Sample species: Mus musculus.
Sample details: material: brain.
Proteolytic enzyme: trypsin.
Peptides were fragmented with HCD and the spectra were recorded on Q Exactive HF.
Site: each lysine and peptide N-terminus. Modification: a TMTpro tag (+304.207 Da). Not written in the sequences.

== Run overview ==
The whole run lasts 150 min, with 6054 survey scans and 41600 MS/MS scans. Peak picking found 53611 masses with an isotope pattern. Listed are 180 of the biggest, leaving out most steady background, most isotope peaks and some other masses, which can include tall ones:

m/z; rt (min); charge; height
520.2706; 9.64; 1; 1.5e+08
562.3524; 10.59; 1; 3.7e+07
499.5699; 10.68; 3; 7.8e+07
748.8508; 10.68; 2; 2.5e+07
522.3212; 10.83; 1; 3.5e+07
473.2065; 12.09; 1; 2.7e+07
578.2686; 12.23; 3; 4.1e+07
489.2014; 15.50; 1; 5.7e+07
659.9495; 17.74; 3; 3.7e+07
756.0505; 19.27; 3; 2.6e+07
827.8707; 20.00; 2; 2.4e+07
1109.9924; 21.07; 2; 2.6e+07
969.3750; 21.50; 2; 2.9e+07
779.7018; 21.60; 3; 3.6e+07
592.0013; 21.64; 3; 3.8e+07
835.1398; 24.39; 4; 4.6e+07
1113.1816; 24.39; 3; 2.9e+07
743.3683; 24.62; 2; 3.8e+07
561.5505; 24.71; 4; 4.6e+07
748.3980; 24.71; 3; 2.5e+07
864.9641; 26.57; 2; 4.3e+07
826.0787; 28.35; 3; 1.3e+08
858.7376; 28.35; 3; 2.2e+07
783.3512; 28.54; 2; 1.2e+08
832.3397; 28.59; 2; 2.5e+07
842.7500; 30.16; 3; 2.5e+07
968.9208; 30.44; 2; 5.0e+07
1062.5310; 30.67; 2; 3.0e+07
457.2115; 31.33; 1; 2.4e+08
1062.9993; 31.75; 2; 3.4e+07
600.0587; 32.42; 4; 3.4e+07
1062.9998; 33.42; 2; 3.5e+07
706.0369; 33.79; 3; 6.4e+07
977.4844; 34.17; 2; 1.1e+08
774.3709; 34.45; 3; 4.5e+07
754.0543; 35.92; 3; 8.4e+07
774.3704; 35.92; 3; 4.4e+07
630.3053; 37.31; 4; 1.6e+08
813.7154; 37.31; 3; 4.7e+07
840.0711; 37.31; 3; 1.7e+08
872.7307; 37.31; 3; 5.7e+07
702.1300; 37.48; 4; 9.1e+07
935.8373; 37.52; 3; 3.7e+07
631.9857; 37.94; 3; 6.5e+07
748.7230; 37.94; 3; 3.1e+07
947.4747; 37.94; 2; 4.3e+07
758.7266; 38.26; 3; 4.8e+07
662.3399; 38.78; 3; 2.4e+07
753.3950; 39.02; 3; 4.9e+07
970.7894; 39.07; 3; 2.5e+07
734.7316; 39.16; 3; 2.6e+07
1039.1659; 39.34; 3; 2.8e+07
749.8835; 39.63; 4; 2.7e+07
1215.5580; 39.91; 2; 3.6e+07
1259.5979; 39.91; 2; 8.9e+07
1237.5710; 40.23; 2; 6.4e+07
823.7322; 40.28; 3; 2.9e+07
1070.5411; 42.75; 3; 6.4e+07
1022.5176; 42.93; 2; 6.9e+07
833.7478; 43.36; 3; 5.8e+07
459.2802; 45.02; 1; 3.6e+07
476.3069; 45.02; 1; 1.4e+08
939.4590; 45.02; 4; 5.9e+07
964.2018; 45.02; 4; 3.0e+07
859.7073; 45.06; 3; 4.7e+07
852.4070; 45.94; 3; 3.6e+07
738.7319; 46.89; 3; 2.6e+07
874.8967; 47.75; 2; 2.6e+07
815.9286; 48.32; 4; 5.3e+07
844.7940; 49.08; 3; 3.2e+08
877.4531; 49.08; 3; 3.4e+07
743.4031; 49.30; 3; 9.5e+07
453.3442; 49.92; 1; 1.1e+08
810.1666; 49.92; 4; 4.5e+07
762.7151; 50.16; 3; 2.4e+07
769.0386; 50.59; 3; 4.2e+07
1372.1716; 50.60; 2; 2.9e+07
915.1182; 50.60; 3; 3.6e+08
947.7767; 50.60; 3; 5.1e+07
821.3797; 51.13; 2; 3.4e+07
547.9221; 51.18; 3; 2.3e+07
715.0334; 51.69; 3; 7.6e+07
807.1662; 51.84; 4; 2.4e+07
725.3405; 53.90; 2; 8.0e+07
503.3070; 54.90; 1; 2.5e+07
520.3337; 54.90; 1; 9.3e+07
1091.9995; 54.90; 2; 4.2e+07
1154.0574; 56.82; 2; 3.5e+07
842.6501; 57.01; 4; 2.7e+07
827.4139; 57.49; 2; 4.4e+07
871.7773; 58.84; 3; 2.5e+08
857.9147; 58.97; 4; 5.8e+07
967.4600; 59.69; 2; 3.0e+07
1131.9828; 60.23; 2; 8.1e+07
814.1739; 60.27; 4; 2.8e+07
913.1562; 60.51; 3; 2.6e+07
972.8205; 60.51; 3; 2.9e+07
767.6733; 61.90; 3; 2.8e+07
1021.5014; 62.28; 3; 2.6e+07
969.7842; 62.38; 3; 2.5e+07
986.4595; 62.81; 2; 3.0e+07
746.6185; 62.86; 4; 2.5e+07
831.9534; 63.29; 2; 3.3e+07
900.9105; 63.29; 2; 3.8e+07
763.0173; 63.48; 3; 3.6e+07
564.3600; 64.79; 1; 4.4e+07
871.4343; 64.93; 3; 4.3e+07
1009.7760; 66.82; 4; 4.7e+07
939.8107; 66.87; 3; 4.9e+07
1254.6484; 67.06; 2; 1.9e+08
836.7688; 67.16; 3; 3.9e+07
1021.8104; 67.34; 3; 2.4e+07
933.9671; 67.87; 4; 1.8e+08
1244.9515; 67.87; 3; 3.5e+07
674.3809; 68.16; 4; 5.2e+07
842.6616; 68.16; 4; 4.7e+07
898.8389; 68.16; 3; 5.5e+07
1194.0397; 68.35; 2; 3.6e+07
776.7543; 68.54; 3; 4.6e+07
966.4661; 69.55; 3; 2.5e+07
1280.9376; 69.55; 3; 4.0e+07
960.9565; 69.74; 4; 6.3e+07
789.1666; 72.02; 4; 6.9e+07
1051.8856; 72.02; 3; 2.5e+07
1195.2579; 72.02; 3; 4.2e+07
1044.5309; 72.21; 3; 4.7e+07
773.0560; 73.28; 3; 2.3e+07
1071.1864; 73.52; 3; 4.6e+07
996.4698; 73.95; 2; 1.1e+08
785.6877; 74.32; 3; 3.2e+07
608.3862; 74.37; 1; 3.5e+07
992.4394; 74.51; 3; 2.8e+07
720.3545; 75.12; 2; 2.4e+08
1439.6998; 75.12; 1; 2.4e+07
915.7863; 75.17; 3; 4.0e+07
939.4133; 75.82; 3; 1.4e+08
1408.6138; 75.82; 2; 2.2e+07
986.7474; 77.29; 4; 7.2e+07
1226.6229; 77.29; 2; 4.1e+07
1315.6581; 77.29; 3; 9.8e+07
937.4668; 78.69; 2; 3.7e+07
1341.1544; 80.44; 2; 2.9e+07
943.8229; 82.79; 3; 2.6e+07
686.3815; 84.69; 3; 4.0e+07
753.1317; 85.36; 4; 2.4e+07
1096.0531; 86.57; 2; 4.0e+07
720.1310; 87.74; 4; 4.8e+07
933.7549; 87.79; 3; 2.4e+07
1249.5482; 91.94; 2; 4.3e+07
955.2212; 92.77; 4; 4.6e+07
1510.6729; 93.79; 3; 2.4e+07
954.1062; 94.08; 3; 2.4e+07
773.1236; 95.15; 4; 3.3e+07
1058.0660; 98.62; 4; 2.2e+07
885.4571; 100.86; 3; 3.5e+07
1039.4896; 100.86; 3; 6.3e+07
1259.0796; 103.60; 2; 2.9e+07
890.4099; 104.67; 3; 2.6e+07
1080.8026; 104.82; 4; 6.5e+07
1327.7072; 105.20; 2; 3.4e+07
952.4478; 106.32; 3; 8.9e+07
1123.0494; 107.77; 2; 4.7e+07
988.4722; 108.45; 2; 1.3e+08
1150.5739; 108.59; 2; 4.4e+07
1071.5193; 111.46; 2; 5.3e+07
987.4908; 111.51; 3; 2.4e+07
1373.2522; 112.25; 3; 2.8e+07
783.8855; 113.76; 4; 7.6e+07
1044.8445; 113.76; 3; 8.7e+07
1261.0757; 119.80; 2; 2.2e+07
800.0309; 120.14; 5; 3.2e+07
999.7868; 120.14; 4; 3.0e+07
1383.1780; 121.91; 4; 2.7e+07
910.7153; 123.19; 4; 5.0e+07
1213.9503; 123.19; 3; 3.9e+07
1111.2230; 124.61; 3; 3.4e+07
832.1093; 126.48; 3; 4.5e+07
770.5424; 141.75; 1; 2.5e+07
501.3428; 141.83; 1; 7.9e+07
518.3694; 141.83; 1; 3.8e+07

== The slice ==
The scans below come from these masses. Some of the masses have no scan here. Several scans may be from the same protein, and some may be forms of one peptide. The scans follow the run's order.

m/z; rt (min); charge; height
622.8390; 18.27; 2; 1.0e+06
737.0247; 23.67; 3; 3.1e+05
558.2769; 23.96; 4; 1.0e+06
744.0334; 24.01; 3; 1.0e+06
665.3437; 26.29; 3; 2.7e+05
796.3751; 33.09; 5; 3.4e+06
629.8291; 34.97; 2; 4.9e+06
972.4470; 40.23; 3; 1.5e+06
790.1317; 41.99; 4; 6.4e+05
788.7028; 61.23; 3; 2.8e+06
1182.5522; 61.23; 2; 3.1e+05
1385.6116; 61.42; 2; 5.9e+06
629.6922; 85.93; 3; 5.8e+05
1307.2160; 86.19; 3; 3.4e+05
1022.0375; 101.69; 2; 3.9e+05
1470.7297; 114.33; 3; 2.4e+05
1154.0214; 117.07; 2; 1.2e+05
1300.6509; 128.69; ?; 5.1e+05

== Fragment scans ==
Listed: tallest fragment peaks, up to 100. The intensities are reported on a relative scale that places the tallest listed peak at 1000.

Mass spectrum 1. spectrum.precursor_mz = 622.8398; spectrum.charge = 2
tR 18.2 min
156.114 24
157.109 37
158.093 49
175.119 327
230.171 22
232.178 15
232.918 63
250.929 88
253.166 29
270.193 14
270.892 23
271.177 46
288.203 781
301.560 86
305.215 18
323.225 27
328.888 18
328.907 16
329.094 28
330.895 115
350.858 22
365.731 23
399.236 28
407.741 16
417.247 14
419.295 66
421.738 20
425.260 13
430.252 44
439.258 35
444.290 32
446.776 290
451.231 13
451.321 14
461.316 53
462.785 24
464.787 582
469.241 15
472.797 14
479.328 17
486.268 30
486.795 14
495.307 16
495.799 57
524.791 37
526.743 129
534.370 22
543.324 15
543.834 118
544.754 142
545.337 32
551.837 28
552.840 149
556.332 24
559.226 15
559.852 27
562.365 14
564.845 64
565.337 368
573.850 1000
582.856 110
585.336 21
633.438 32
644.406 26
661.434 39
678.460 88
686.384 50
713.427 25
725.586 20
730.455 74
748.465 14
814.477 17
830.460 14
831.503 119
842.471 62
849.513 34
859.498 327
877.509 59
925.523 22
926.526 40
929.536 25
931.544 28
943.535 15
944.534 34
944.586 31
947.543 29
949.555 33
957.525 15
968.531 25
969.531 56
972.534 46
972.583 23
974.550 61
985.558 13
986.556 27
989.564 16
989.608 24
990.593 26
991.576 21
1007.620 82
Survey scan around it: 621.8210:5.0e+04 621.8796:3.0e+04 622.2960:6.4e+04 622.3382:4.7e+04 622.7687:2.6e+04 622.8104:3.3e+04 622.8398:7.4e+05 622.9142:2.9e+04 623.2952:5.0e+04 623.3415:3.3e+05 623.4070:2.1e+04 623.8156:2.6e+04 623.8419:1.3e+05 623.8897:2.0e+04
Candidates:
1. RTVS(ph)EIR: 0.99
Peaks accounted for: 157.109 y1-H2O | 158.093 y1-NH3 | 175.119 y1 | 270.193 y2-H2O | 271.177 y2-NH3 | 288.203 y2 | 305.215 cleaved tag | 365.731 b4-H3PO4++ | 399.236 y3-H2O | 417.247 y3 | 430.252 b5-H3PO4++ | 461.316 b1 | 486.268 y4-H3PO4 | 486.795 b6-H3PO4++ | 534.370 a2 | 545.337 b2-NH3 | 562.365 b2 | 573.850 prec-H3PO4++ | 585.336 y5-H3PO4 | 633.438 a3 | 644.406 b3-NH3 | 661.434 b3 | 686.384 y6-H3PO4 | 730.455 b4-H3PO4 | 859.498 b5-H3PO4 | 972.583 b6-H3PO4

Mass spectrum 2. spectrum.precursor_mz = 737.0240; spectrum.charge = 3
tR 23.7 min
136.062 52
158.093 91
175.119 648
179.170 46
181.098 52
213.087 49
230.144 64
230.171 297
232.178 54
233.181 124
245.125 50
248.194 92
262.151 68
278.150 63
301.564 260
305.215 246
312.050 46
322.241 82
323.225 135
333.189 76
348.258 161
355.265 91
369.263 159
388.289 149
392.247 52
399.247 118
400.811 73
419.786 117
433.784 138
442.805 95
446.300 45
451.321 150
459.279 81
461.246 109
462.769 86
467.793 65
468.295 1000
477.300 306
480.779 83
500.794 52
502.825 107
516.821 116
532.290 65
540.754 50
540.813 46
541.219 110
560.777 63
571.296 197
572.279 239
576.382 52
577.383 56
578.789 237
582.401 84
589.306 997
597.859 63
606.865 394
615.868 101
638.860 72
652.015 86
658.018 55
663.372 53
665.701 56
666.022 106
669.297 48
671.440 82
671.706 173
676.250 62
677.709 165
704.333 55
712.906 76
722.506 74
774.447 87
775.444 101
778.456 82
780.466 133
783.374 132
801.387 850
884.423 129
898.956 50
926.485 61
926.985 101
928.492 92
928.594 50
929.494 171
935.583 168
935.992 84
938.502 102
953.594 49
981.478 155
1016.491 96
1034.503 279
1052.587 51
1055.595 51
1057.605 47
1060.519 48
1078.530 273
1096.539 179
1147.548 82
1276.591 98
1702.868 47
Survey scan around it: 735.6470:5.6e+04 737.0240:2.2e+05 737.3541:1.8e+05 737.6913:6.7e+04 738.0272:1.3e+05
Candidates:
1. KES(ph)PPT(ph)PDQGAASR: 0.99
Peaks accounted for: 158.093 y1-NH3 | 175.119 y1 | 213.087 internal PD | 245.125 y2-NH3 | 262.151 y2 | 305.215 cleaved tag | 333.189 y3 | 369.263 b1++ | 433.784 b2++ | 461.246 y5 | 468.295 b3-H3PO4++ | 516.821 b4-H3PO4++ | 571.296 y6-H2O | 572.279 y6-NH3 | 589.306 y6 | 704.333 y7 | 783.374 y8-H2O | 801.387 y8 | 884.423 y9-H3PO4 | 935.583 b3-H3PO4 | 981.478 y10-H3PO4 | 1078.530 y11-H3PO4

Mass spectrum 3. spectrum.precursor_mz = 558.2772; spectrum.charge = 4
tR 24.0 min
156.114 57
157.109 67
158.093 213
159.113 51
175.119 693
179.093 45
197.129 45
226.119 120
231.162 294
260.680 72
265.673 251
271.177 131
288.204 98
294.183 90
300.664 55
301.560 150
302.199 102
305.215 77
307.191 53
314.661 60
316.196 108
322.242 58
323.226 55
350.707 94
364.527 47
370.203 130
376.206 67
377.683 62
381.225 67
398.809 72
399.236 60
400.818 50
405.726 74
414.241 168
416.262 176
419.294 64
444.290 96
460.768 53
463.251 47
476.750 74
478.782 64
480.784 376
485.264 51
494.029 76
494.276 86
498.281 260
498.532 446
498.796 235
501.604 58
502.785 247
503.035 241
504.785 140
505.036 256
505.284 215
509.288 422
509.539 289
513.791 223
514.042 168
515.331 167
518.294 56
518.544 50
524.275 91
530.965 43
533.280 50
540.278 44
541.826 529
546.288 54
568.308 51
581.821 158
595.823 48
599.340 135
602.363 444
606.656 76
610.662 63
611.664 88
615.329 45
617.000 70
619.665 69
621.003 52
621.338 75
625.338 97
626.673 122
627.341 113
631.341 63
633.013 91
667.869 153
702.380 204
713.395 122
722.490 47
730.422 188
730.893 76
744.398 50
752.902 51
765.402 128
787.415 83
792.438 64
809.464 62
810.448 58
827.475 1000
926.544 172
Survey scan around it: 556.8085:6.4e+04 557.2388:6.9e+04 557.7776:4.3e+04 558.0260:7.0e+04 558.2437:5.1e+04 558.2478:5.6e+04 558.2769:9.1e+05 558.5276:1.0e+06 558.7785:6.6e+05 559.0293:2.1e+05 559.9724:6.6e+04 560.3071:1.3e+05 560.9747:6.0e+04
Candidates:
1. RS(ph)TS(ph)HDRVPQSVQIR: 0.90
2. RS(ph)T(ph)SHDRVPQSVQIR: 0.05
The site of the modification is ambiguous.
Peaks accounted for, taking the likeliest candidate: 157.109 y1-H2O | 158.093 y1-NH3 | 175.119 y1 | 197.129 internal VP | 226.119 internal PQ | 231.162 b1++ | 265.673 b2-H3PO4++ | 271.177 y2-NH3 | 288.204 y2 | 305.215 cleaved tag | 314.661 b2++ | 316.196 b3-H3PO4++ | 399.236 y3-NH3 | 405.726 y7-NH3++ | 414.241 y7++ | 416.262 y3 | 515.331 y4 | 540.278 internal PQSVQ | 541.826 y9++ | 599.340 y10++ | 602.363 y5 | 667.869 y11++ | 702.380 y12-H3PO4++ | 713.395 y6-NH3 | 730.422 y6 | 752.902 y13-H3PO4++ | 809.464 y7-H2O | 810.448 y7-NH3 | 827.475 y7 | 926.544 y8

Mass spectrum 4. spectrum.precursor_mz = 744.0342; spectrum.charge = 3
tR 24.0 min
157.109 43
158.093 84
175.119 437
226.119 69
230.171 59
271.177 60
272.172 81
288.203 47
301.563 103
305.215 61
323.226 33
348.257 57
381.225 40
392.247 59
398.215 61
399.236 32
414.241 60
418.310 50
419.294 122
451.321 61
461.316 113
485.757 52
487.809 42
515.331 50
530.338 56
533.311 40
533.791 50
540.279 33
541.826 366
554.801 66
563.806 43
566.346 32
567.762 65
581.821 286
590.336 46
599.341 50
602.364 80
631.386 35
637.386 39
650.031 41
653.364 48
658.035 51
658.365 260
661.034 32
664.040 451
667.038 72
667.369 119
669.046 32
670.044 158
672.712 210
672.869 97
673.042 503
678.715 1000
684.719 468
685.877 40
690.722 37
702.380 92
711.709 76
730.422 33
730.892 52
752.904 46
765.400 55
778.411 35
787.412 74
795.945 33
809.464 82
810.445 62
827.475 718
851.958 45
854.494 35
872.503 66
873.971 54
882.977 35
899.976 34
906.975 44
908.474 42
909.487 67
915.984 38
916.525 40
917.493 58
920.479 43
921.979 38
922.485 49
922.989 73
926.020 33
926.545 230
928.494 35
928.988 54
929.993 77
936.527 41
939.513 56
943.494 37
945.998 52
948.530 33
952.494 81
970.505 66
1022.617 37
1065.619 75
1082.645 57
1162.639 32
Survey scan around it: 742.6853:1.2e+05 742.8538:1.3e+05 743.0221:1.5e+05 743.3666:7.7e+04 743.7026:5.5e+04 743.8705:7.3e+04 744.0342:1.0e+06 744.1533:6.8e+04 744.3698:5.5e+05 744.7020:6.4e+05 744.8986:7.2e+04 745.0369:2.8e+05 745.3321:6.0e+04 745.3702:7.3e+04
Same neutral mass as scan 3, at another charge and at about the same time. Shared peaks include scan 3's y4, y5, y6, y7, y7++, y8, y9++ and y10++.
Candidates:
1. RS(ph)TS(ph)HDRVPQSVQIR: 0.80
2. RST(ph)S(ph)HDRVPQSVQIR: 0.15
The site of the modification is ambiguous.
Peaks accounted for, taking the likeliest candidate: 157.109 y1-H2O | 158.093 y1-NH3 | 175.119 y1 | 271.177 y2-NH3 | 288.203 y2 | 305.215 cleaved tag | 399.236 y3-NH3 | 414.241 y7++ | 461.316 b1 | 515.331 y4 | 530.338 b2-H3PO4 | 533.311 y9-NH3++ | 540.279 internal PQSVQ | 541.826 y9++ | 590.336 y10-H2O++ | 599.341 y10++ | 602.364 y5 | 631.386 b3-H3PO4 | 653.364 internal PQSVQI | 702.380 y12-H3PO4++ | 730.422 y6 | 752.904 y13-H3PO4++ | 809.464 y7-H2O | 810.445 y7-NH3 | 827.475 y7 | 926.545 y8 | 1065.619 y9-NH3 | 1082.645 y9

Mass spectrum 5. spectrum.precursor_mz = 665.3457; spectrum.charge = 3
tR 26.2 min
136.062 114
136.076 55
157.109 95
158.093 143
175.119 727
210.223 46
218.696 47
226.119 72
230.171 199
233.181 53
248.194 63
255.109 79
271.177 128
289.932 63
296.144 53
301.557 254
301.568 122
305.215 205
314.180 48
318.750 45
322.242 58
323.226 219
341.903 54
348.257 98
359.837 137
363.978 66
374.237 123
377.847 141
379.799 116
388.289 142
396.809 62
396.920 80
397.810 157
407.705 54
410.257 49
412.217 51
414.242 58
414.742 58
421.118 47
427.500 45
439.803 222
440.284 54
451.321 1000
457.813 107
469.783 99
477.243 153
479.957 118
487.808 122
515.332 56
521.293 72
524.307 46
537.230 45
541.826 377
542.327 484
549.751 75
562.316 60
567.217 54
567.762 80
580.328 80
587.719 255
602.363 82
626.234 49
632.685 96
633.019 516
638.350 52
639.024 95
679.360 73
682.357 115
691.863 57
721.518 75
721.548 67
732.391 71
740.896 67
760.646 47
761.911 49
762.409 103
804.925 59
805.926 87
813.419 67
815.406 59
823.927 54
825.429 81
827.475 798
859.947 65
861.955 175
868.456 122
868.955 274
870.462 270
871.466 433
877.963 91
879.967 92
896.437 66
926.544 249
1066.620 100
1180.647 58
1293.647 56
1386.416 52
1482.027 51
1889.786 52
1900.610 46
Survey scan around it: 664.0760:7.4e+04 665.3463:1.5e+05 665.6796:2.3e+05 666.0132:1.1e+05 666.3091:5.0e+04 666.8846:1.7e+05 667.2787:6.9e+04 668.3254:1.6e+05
Compared with scan 3, this peptide measures about 236.06 Da lighter. The peaks in common include that scan's y1, y4, y5, y7, y7++, y8 and y9++.
Candidates:
1. S(ph)TSHDRVPQSVQIR: 0.95
Peaks accounted for: 157.109 y1-H2O | 158.093 y1-NH3 | 175.119 y1 | 271.177 y2-NH3 | 305.215 cleaved tag | 407.705 b5-H3PO4++ | 412.217 internal VPQS | 414.242 y7++ | 414.742 y7++ iso1 | 515.332 y4 | 541.826 y9++ | 542.327 y9++ iso1 | 562.316 b3-H3PO4 | 602.363 y5 | 632.685 prec-H3PO4+++ | 740.896 b11-H3PO4++ | 761.911 y13++ | 804.925 b12-H3PO4++ | 827.475 y7 | 926.544 y8 | 1180.647 y10-NH3

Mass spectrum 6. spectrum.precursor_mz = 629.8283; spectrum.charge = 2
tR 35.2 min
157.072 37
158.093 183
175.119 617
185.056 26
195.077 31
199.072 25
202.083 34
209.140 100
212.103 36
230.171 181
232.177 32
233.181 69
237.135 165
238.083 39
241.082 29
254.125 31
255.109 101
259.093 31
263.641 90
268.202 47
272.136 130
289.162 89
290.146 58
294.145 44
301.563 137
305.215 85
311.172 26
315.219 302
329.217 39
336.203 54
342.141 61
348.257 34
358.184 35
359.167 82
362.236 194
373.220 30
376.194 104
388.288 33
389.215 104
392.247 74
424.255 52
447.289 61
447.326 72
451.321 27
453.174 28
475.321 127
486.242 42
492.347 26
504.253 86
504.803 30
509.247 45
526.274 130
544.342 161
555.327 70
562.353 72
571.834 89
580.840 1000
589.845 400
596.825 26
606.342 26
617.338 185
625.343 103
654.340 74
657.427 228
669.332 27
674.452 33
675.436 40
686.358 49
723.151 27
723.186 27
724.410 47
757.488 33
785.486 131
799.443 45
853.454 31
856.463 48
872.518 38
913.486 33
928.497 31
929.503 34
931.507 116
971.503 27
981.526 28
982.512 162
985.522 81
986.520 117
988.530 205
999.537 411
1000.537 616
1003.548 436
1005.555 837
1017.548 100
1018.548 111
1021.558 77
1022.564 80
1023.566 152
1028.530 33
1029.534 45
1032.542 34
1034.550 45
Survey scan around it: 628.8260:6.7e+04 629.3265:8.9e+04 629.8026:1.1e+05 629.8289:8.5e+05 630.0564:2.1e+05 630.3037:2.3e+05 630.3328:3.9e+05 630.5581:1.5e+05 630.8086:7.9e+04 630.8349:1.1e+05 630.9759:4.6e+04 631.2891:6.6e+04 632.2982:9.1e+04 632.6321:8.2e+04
Candidates:
1. GLS(ph)LQSNR: 0.99
Peaks accounted for: 158.093 y1-NH3 | 175.119 y1 | 272.136 y2-NH3 | 289.162 y2 | 305.215 cleaved tag | 358.184 y3-H2O | 359.167 y3-NH3 | 362.236 b1 | 376.194 y3 | 447.326 a2 | 475.321 b2 | 486.242 y4-H2O | 504.253 y4 | 544.342 b3-H3PO4 | 580.840 prec-H3PO4++ | 617.338 y5 | 657.427 b4-H3PO4 | 686.358 y6-H3PO4 | 785.486 b5-H3PO4 | 799.443 y7-H3PO4 | 872.518 b6-H3PO4

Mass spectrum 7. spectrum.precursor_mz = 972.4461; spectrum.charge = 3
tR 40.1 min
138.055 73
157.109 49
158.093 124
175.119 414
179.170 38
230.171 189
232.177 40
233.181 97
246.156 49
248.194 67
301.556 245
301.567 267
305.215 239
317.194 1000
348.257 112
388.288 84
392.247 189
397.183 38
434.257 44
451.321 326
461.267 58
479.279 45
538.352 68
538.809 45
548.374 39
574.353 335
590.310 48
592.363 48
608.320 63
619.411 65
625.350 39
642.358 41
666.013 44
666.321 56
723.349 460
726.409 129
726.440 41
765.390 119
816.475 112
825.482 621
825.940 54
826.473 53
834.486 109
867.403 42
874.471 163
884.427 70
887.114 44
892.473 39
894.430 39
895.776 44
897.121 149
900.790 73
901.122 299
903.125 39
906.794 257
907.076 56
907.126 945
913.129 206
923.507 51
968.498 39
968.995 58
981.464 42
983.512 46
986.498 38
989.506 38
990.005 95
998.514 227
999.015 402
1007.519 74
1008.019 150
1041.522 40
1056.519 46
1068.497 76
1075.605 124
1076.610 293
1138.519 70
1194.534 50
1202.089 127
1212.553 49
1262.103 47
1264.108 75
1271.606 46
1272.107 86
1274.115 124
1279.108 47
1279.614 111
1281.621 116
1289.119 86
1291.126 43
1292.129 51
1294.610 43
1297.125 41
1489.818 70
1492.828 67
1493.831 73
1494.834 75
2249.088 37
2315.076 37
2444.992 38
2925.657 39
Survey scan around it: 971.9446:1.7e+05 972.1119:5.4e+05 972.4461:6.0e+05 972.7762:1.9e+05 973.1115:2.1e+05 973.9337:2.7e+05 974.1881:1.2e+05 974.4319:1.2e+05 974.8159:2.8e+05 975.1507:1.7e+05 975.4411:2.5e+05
Candidates:
1. SSEDSGS(ph)RKGS(ph)SSEVFSDAAR picked at isotope +1: 0.60
2. SSEDS(ph)GS(ph)RKGSSSEVFSDAAR picked at isotope +1: 0.25
3. SSEDS(ph)GSRKGS(ph)SSEVFSDAAR picked at isotope +1: 0.05
The site of the modification is ambiguous.
Peaks accounted for, taking the likeliest candidate: 157.109 y1-H2O | 158.093 y1-NH3 | 175.119 y1 | 246.156 y2 | 305.215 cleaved tag | 317.194 y3 | 392.247 b1 | 461.267 b2-H2O | 479.279 b2 | 590.310 b3-H2O | 608.320 b3 | 666.321 y6 | 723.349 b4 | 765.390 y7 | 867.403 b6 | 894.430 y8 | 981.464 y9 | 1068.497 y10 | 1194.534 y12-H3PO4

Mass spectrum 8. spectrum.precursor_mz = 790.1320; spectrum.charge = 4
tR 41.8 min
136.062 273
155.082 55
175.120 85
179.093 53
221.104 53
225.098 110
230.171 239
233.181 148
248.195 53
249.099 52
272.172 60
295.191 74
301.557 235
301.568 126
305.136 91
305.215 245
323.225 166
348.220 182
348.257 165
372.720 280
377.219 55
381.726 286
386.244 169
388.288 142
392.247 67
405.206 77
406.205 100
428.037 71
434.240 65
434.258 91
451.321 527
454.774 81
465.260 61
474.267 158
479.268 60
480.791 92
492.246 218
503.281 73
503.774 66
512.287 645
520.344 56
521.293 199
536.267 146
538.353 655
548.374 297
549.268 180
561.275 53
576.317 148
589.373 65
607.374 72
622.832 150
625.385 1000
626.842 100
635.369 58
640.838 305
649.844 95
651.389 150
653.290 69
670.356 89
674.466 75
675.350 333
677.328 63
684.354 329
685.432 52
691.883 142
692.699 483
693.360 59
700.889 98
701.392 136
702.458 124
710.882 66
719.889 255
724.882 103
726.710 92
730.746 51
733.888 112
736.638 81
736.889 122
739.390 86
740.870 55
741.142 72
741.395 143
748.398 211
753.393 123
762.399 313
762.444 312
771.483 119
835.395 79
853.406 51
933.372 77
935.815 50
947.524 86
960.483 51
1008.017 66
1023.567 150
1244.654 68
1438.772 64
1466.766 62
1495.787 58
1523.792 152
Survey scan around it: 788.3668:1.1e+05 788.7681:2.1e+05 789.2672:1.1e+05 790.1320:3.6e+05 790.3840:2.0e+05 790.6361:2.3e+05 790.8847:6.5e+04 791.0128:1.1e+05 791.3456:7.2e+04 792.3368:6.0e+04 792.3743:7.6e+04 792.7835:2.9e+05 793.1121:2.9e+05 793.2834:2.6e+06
Candidates:
1. RQLS(ph)HDQESVGPPS(ph)LDGQHSSK: 0.99
Peaks accounted for: 155.082 internal GP | 225.098 internal HS | 295.191 b2++ | 305.215 cleaved tag | 372.720 y4-H2O++ | 381.726 y4++ | 386.244 b4-H3PO4++ | 451.321 y1 | 454.774 b5-H3PO4++ | 465.260 y6-H2O++ | 474.267 y6++ | 512.287 b6-H3PO4++ | 520.344 y2-H2O | 538.353 y2 | 561.275 b6++ | 576.317 b7-H3PO4++ | 589.373 b2 | 607.374 y3-H2O | 622.832 y9-H3PO4++ | 625.385 y3 | 640.838 b8-H3PO4++ | 674.466 a3 | 684.354 b9-H3PO4++ | 685.432 b3-NH3 | 702.458 b3 | 719.889 y11-H3PO4++ | 733.888 b10-H3PO4++ | 748.398 y12-H3PO4++ | 762.399 b11-H3PO4++ | 762.444 y4 | 771.483 b4-H3PO4 | 947.524 y6 | 1023.567 b6-H3PO4 | 1244.654 y9-H3PO4 | 1438.772 y11-H3PO4 | 1466.766 b10-H3PO4 | 1495.787 y12-H3PO4 | 1523.792 b11-H3PO4

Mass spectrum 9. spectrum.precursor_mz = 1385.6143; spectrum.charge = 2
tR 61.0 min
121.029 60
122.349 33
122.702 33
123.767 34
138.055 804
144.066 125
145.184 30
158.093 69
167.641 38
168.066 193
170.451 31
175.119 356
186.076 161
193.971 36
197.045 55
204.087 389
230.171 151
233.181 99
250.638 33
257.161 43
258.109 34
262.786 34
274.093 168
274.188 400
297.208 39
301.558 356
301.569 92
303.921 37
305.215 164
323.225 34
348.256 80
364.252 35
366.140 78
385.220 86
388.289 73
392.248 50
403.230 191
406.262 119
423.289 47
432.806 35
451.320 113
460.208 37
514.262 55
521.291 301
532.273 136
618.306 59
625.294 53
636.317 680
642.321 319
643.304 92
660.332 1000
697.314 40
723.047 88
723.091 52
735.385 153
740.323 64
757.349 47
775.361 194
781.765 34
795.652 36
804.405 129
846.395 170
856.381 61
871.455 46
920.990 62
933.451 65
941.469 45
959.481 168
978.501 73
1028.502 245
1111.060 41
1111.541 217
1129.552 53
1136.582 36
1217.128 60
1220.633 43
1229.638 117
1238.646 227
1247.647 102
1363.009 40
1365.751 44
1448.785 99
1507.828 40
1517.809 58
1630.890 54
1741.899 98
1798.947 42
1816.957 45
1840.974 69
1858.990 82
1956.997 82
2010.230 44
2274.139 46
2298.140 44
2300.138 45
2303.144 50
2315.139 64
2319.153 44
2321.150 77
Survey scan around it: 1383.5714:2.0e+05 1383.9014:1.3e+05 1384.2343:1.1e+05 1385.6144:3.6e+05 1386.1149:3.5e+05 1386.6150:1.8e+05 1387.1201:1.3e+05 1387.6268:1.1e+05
Candidates:
1. TDDVS(ph)EKT(ph)S(ph)LADQEEVR: 0.98
Peaks accounted for: 158.093 y1-NH3 | 175.119 y1 | 257.161 y2-NH3 | 258.109 internal QE | 274.188 y2 | 305.215 cleaved tag | 385.220 y3-H2O | 403.230 y3 | 406.262 b1 | 514.262 y4-H2O | 521.291 b2 | 532.273 y4 | 618.306 b3-H2O | 636.317 b3 | 642.321 y5-H2O | 643.304 y5-NH3 | 660.332 y5 | 735.385 b4 | 757.349 y6-H2O | 775.361 y6 | 804.405 b5-H3PO4 | 846.395 y7 | 933.451 b6-H3PO4 | 941.469 y8-H2O | 959.481 y8 | 1028.502 y9-H3PO4 | 1365.751 b7-H3PO4

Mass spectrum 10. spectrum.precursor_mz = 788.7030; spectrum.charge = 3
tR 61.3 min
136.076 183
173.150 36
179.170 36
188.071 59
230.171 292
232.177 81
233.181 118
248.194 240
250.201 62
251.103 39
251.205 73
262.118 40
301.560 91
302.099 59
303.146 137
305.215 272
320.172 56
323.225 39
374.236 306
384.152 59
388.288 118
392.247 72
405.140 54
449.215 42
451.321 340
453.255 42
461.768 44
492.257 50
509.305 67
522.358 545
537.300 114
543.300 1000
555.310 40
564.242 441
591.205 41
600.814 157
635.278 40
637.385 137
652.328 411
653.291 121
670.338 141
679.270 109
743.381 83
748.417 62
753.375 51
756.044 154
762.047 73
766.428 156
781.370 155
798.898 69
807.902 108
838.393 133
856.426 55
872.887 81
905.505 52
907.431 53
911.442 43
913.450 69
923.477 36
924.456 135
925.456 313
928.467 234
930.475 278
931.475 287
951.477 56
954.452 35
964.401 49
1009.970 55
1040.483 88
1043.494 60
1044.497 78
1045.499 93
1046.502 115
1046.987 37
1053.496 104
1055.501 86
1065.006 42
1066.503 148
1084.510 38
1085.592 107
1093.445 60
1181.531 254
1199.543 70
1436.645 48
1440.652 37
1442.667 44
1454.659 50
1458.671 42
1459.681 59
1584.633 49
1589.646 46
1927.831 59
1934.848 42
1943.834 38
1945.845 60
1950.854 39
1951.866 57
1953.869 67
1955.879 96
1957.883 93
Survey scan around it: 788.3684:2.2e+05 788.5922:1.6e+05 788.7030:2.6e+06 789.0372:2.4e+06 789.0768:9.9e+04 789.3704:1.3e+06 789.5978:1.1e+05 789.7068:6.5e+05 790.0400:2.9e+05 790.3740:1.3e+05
Candidates:
1. S(ph)YDEGLDDYREDAK: 0.99
Peaks accounted for: 136.076 Y immonium | 302.099 internal DEG | 305.215 cleaved tag | 449.215 internal YRE | 451.321 y1 | 453.255 y5-NH3++ | 461.768 y5++ | 522.358 y2 | 537.300 b2-H3PO4 | 543.300 y6++ | 564.242 internal DYRE | 600.814 y7++ | 635.278 b2 | 637.385 y3 | 652.328 b3-H3PO4 | 743.381 y10++ | 748.417 y4-H2O | 756.044 prec-H3PO4+++ | 766.428 y4 | 781.370 b4-H3PO4 | 798.898 y11-H2O++ | 807.902 y11++ | 838.393 b5-H3PO4 | 872.887 b12-H3PO4++ | 905.505 y5-NH3 | 951.477 b6-H3PO4 | 1066.503 b7-H3PO4 | 1085.592 y6 | 1181.531 b8-H3PO4

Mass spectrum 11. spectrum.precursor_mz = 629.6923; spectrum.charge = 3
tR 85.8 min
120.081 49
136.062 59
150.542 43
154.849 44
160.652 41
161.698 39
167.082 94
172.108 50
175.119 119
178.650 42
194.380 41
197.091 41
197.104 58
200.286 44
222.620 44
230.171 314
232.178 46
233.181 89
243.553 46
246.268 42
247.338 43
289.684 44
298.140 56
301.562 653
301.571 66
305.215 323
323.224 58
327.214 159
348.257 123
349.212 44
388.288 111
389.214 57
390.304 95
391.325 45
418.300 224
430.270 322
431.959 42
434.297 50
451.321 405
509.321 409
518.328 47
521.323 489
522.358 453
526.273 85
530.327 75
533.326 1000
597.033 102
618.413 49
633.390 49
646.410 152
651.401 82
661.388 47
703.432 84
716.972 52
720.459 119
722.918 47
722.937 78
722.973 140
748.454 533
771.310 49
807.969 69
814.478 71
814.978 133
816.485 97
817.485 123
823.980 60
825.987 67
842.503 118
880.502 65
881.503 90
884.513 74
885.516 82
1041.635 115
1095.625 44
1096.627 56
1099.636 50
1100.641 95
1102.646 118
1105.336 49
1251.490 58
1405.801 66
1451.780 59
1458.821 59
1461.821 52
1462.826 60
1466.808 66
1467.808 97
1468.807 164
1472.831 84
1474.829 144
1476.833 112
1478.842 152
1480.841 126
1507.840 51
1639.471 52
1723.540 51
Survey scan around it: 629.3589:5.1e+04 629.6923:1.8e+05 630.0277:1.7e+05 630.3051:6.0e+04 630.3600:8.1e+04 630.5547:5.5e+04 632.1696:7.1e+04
Candidates:
1. IDIGRLS(ph)PEAK: 0.99
Peaks accounted for: 298.140 internal PEA | 305.215 cleaved tag | 327.214 internal IGR | 390.304 a1 | 418.300 b1 | 430.270 b5++ | 434.297 y1-NH3 | 451.321 y1 | 521.323 b7-H3PO4++ | 522.358 y2 | 533.326 b2 | 597.033 prec-H3PO4+++ | 618.413 a3 | 633.390 y3-H2O | 646.410 b3 | 651.401 y3 | 703.432 b4 | 748.454 y4 | 842.503 b5-NH3 | 1041.635 b7-H3PO4

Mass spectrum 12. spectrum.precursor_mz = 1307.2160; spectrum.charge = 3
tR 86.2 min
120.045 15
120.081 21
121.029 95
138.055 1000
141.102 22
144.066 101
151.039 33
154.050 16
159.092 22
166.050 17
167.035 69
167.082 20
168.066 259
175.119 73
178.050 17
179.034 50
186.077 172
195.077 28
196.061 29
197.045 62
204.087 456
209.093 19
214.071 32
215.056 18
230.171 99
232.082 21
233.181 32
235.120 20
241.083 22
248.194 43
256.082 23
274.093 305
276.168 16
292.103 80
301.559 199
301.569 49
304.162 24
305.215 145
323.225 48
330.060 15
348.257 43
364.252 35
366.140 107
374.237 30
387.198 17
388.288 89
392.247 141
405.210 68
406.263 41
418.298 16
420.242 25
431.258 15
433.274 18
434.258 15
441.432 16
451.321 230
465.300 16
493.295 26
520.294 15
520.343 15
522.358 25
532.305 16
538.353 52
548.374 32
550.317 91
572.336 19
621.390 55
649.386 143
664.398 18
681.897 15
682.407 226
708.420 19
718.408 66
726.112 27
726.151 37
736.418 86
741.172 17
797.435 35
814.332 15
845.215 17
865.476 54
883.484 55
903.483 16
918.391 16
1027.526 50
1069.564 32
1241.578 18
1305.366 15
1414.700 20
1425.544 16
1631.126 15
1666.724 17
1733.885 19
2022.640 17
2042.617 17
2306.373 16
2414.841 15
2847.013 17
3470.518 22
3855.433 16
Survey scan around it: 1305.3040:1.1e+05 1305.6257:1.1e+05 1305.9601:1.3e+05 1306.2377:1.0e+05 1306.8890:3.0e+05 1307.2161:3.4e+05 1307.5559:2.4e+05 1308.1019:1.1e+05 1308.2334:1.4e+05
Candidates:
1. STGVSFWT(ph)QDS(ph)DEN(deam)EQERQSDTEDGSSK picked at isotope +1: 0.45
2. STGVSFWT(ph)QDS(ph)DENEQ(deam)ERQSDTEDGSSK picked at isotope +1: 0.15
3. STGVSFWT(ph)QDS(ph)DENEQERQ(deam)SDTEDGSSK picked at isotope +1: 0.15
4. STGVSFWT(ph)Q(deam)DS(ph)DENEQERQSDTEDGSSK picked at isotope +1: 0.10
5. another sequence or form: 0.15
Peaks accounted for, taking the likeliest candidate: 120.081 F immonium | 159.092 W immonium | 305.215 cleaved tag | 364.252 a1 | 392.247 b1 | 451.321 y1 | 465.300 a2 | 493.295 b2 | 520.343 y2-H2O | 532.305 b3-H2O | 538.353 y2 | 550.317 b3 | 621.390 a4 | 649.386 b4 | 664.398 y4-H2O | 682.407 y4 | 708.420 a5 | 718.408 b5-H2O | 736.418 b5 | 797.435 y5 | 865.476 b6-H2O | 883.484 b6 | 1027.526 y7 | 1069.564 b7 | 1425.544 y21++

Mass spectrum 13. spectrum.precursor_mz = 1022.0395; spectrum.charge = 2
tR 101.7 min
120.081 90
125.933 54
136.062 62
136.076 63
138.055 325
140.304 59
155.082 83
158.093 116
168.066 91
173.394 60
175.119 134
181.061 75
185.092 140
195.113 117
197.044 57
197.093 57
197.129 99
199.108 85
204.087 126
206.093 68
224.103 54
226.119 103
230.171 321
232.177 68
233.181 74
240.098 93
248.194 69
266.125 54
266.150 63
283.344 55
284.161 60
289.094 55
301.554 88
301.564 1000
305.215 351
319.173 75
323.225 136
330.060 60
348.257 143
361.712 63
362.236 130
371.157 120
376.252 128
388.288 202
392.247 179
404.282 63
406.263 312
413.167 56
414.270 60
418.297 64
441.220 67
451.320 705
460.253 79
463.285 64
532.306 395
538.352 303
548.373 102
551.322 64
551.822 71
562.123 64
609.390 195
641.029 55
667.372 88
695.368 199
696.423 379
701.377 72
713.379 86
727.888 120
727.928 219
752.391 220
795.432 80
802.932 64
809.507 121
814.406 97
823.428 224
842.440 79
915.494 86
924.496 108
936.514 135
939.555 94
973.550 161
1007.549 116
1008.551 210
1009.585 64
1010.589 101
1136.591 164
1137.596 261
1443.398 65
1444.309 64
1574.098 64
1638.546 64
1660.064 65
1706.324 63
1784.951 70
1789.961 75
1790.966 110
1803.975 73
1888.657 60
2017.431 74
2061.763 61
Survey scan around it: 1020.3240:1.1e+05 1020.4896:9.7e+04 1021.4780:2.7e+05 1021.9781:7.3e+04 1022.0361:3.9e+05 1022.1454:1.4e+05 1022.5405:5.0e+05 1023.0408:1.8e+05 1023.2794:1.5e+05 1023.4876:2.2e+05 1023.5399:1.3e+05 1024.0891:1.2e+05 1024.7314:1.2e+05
Candidates:
1. TGS(ph)YGALAEISASK: 0.99
Peaks accounted for: 136.076 Y immonium | 305.215 cleaved tag | 406.263 b1 | 451.320 y1 | 463.285 b2 | 532.306 b3-H3PO4 | 538.352 y2 | 609.390 y3 | 695.368 b4-H3PO4 | 696.423 y4 | 752.391 b5-H3PO4 | 809.507 y5 | 823.428 b6-H3PO4 | 936.514 b7-H3PO4 | 1007.549 b8-H3PO4 | 1009.585 y7 | 1136.591 b9-H3PO4

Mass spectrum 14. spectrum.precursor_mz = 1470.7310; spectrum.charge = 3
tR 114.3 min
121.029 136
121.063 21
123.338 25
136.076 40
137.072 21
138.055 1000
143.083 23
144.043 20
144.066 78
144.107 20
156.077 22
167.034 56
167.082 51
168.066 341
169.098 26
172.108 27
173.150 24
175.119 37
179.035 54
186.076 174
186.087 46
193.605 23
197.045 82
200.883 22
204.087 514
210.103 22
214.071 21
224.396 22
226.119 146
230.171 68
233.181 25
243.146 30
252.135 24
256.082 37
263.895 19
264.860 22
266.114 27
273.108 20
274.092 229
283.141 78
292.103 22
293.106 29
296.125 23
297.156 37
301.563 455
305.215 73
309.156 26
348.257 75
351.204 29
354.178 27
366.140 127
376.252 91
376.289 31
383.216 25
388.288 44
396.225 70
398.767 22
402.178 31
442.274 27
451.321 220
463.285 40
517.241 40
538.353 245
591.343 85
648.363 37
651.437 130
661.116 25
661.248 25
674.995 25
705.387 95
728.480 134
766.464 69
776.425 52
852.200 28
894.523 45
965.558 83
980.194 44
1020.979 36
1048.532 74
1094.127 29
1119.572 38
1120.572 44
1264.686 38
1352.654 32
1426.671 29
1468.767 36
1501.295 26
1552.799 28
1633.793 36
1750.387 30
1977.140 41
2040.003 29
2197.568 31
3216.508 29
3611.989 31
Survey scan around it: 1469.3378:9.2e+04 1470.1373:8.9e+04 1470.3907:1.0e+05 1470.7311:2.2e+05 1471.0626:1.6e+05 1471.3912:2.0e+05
Candidates:
1. ASGAGGAGSQAYS(ph)PGQPQGLLGPQAYGQGFGGGQAQDLSK picked at isotope +1: 0.75
2. ASGAGGAGSQAYSPGQPQGLLGPQAY(ph)GQGFGGGQAQDLSK picked at isotope +1: 0.10
3. another sequence or form: 0.15
The site of the modification is ambiguous.
Peaks accounted for, taking the likeliest candidate: 136.076 Y immonium | 186.087 internal GAG | 283.141 internal PGQ | 297.156 internal PQA | 305.215 cleaved tag | 348.257 a1 | 354.178 internal QPQ | 376.252 b1 | 396.225 internal PQGL | 451.321 y1 | 463.285 b2 | 517.241 internal PQAYG | 538.353 y2 | 591.343 b4 | 648.363 b5 | 651.437 y3 | 705.387 b6 | 766.464 y4 | 776.425 b7 | 894.523 y5 | 965.558 y6 | 1048.532 b10 | 1119.572 b11 | 1120.572 b11 iso1 | 1264.686 y10 | 1468.767 y12 | 1633.793 b16-H3PO4

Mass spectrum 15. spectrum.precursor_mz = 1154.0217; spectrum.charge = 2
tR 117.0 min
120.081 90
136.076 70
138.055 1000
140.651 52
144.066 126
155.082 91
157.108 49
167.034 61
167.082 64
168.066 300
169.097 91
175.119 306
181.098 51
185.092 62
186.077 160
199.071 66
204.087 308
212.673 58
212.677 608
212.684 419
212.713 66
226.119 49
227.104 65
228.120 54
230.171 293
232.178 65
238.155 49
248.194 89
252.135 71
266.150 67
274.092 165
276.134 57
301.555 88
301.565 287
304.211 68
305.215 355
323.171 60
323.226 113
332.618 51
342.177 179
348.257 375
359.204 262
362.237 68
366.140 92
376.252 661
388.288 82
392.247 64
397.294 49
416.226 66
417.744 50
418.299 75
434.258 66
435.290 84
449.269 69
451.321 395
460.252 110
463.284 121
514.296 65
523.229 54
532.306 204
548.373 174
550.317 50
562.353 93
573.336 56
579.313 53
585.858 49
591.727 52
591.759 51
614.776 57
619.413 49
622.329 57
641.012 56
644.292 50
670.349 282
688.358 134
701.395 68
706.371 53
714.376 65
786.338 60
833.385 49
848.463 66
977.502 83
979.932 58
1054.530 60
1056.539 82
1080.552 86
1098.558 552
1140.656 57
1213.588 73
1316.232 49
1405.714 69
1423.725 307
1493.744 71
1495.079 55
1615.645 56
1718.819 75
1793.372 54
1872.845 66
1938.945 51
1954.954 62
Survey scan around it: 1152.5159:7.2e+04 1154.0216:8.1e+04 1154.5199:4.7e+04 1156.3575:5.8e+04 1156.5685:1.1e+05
Candidates:
1. ASSS(ph)S(ph)PLDYSFQLTPSR: 0.90
2. ASS(ph)SS(ph)PLDYSFQLTPSR: 0.05
The site of the modification is ambiguous.
Peaks accounted for, taking the likeliest candidate: 120.081 F immonium | 136.076 Y immonium | 157.108 y1-H2O | 175.119 y1 | 305.215 cleaved tag | 342.177 y3-NH3 | 348.257 a1 | 359.204 y3 | 376.252 b1 | 435.290 a2 | 460.252 y4 | 463.284 b2 | 532.306 b3-H2O | 550.317 b3 | 573.336 y5 | 701.395 y6 | 786.338 b5-H3PO4 | 848.463 y7 | 1080.552 y9-H2O | 1098.558 y9 | 1213.588 y10 | 1405.714 y12-H2O | 1423.725 y12

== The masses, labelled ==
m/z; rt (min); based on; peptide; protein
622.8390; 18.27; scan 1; RTVS(ph)EIR; Atp8a1
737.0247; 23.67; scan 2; KES(ph)PPT(ph)PDQGAASR; Pak5
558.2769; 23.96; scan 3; RS(ph)TS(ph)HDRVPQSVQIR (site uncertain); Arhgap21
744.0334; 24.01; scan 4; RS(ph)TS(ph)HDRVPQSVQIR (site uncertain); Arhgap21
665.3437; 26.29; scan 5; S(ph)TSHDRVPQSVQIR; Arhgap21
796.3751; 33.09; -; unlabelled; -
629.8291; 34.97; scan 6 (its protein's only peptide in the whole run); GLS(ph)LQSNR; Fez1 (rests on one peptide)
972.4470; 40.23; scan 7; SSEDSGS(ph)RKGS(ph)SSEVFSDAAR picked at isotope +1 (site uncertain); Arhgap21
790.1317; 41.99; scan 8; RQLS(ph)HDQESVGPPS(ph)LDGQHSSK; Arhgap21
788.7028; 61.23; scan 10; S(ph)YDEGLDDYREDAK; Arhgap21
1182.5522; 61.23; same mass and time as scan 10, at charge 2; S(ph)YDEGLDDYREDAK; Arhgap21
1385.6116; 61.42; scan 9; TDDVS(ph)EKT(ph)S(ph)LADQEEVR; Atp8a1
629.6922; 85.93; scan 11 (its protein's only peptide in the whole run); IDIGRLS(ph)PEAK; Tsc2 (rests on one peptide)
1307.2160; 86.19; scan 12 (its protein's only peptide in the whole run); STGVSFWT(ph)QDS(ph)DEN(deam)EQERQSDTEDGSSK picked at isotope +1 (uncertain); Ppp1r12a (rests on one peptide)
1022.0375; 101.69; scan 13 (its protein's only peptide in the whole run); TGS(ph)YGALAEISASK; Ppp1r12a (rests on one peptide)
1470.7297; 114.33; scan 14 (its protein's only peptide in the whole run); ASGAGGAGSQAYS(ph)PGQPQGLLGPQAYGQGFGGGQAQDLSK picked at isotope +1 (site uncertain); Prr12 (rests on one peptide)
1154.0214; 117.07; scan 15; ASSS(ph)S(ph)PLDYSFQLTPSR (site uncertain); Pak5
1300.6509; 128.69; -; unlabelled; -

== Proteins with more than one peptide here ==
- Scans 1 and 9: 2 peptides of Phospholipid-transporting ATPase IA (Atp8a1, P70704). These scans cover residues 6-12 and 21-37 of its 1164 residues.
- Scans 2 and 15: 2 peptides of Serine/threonine-protein kinase PAK 5 (Pak5, Q8C015). These scans cover residues 102-115 and 222-238 of its 719 residues.
- Scans 3, 4, 5, 7, 8 and 10: 5 peptides of Rho GTPase-activating protein 21 (Arhgap21, Q6DFV3). These scans cover residues 435-449, 848-869, 875-888 and 908-928 of its 1945 residues.
- Scans 12 and 13: 2 peptides of Protein phosphatase 1 regulatory subunit 12A (Ppp1r12a, Q9DBR7). These scans cover residues 443-456 and 851-878 of its 1029 residues.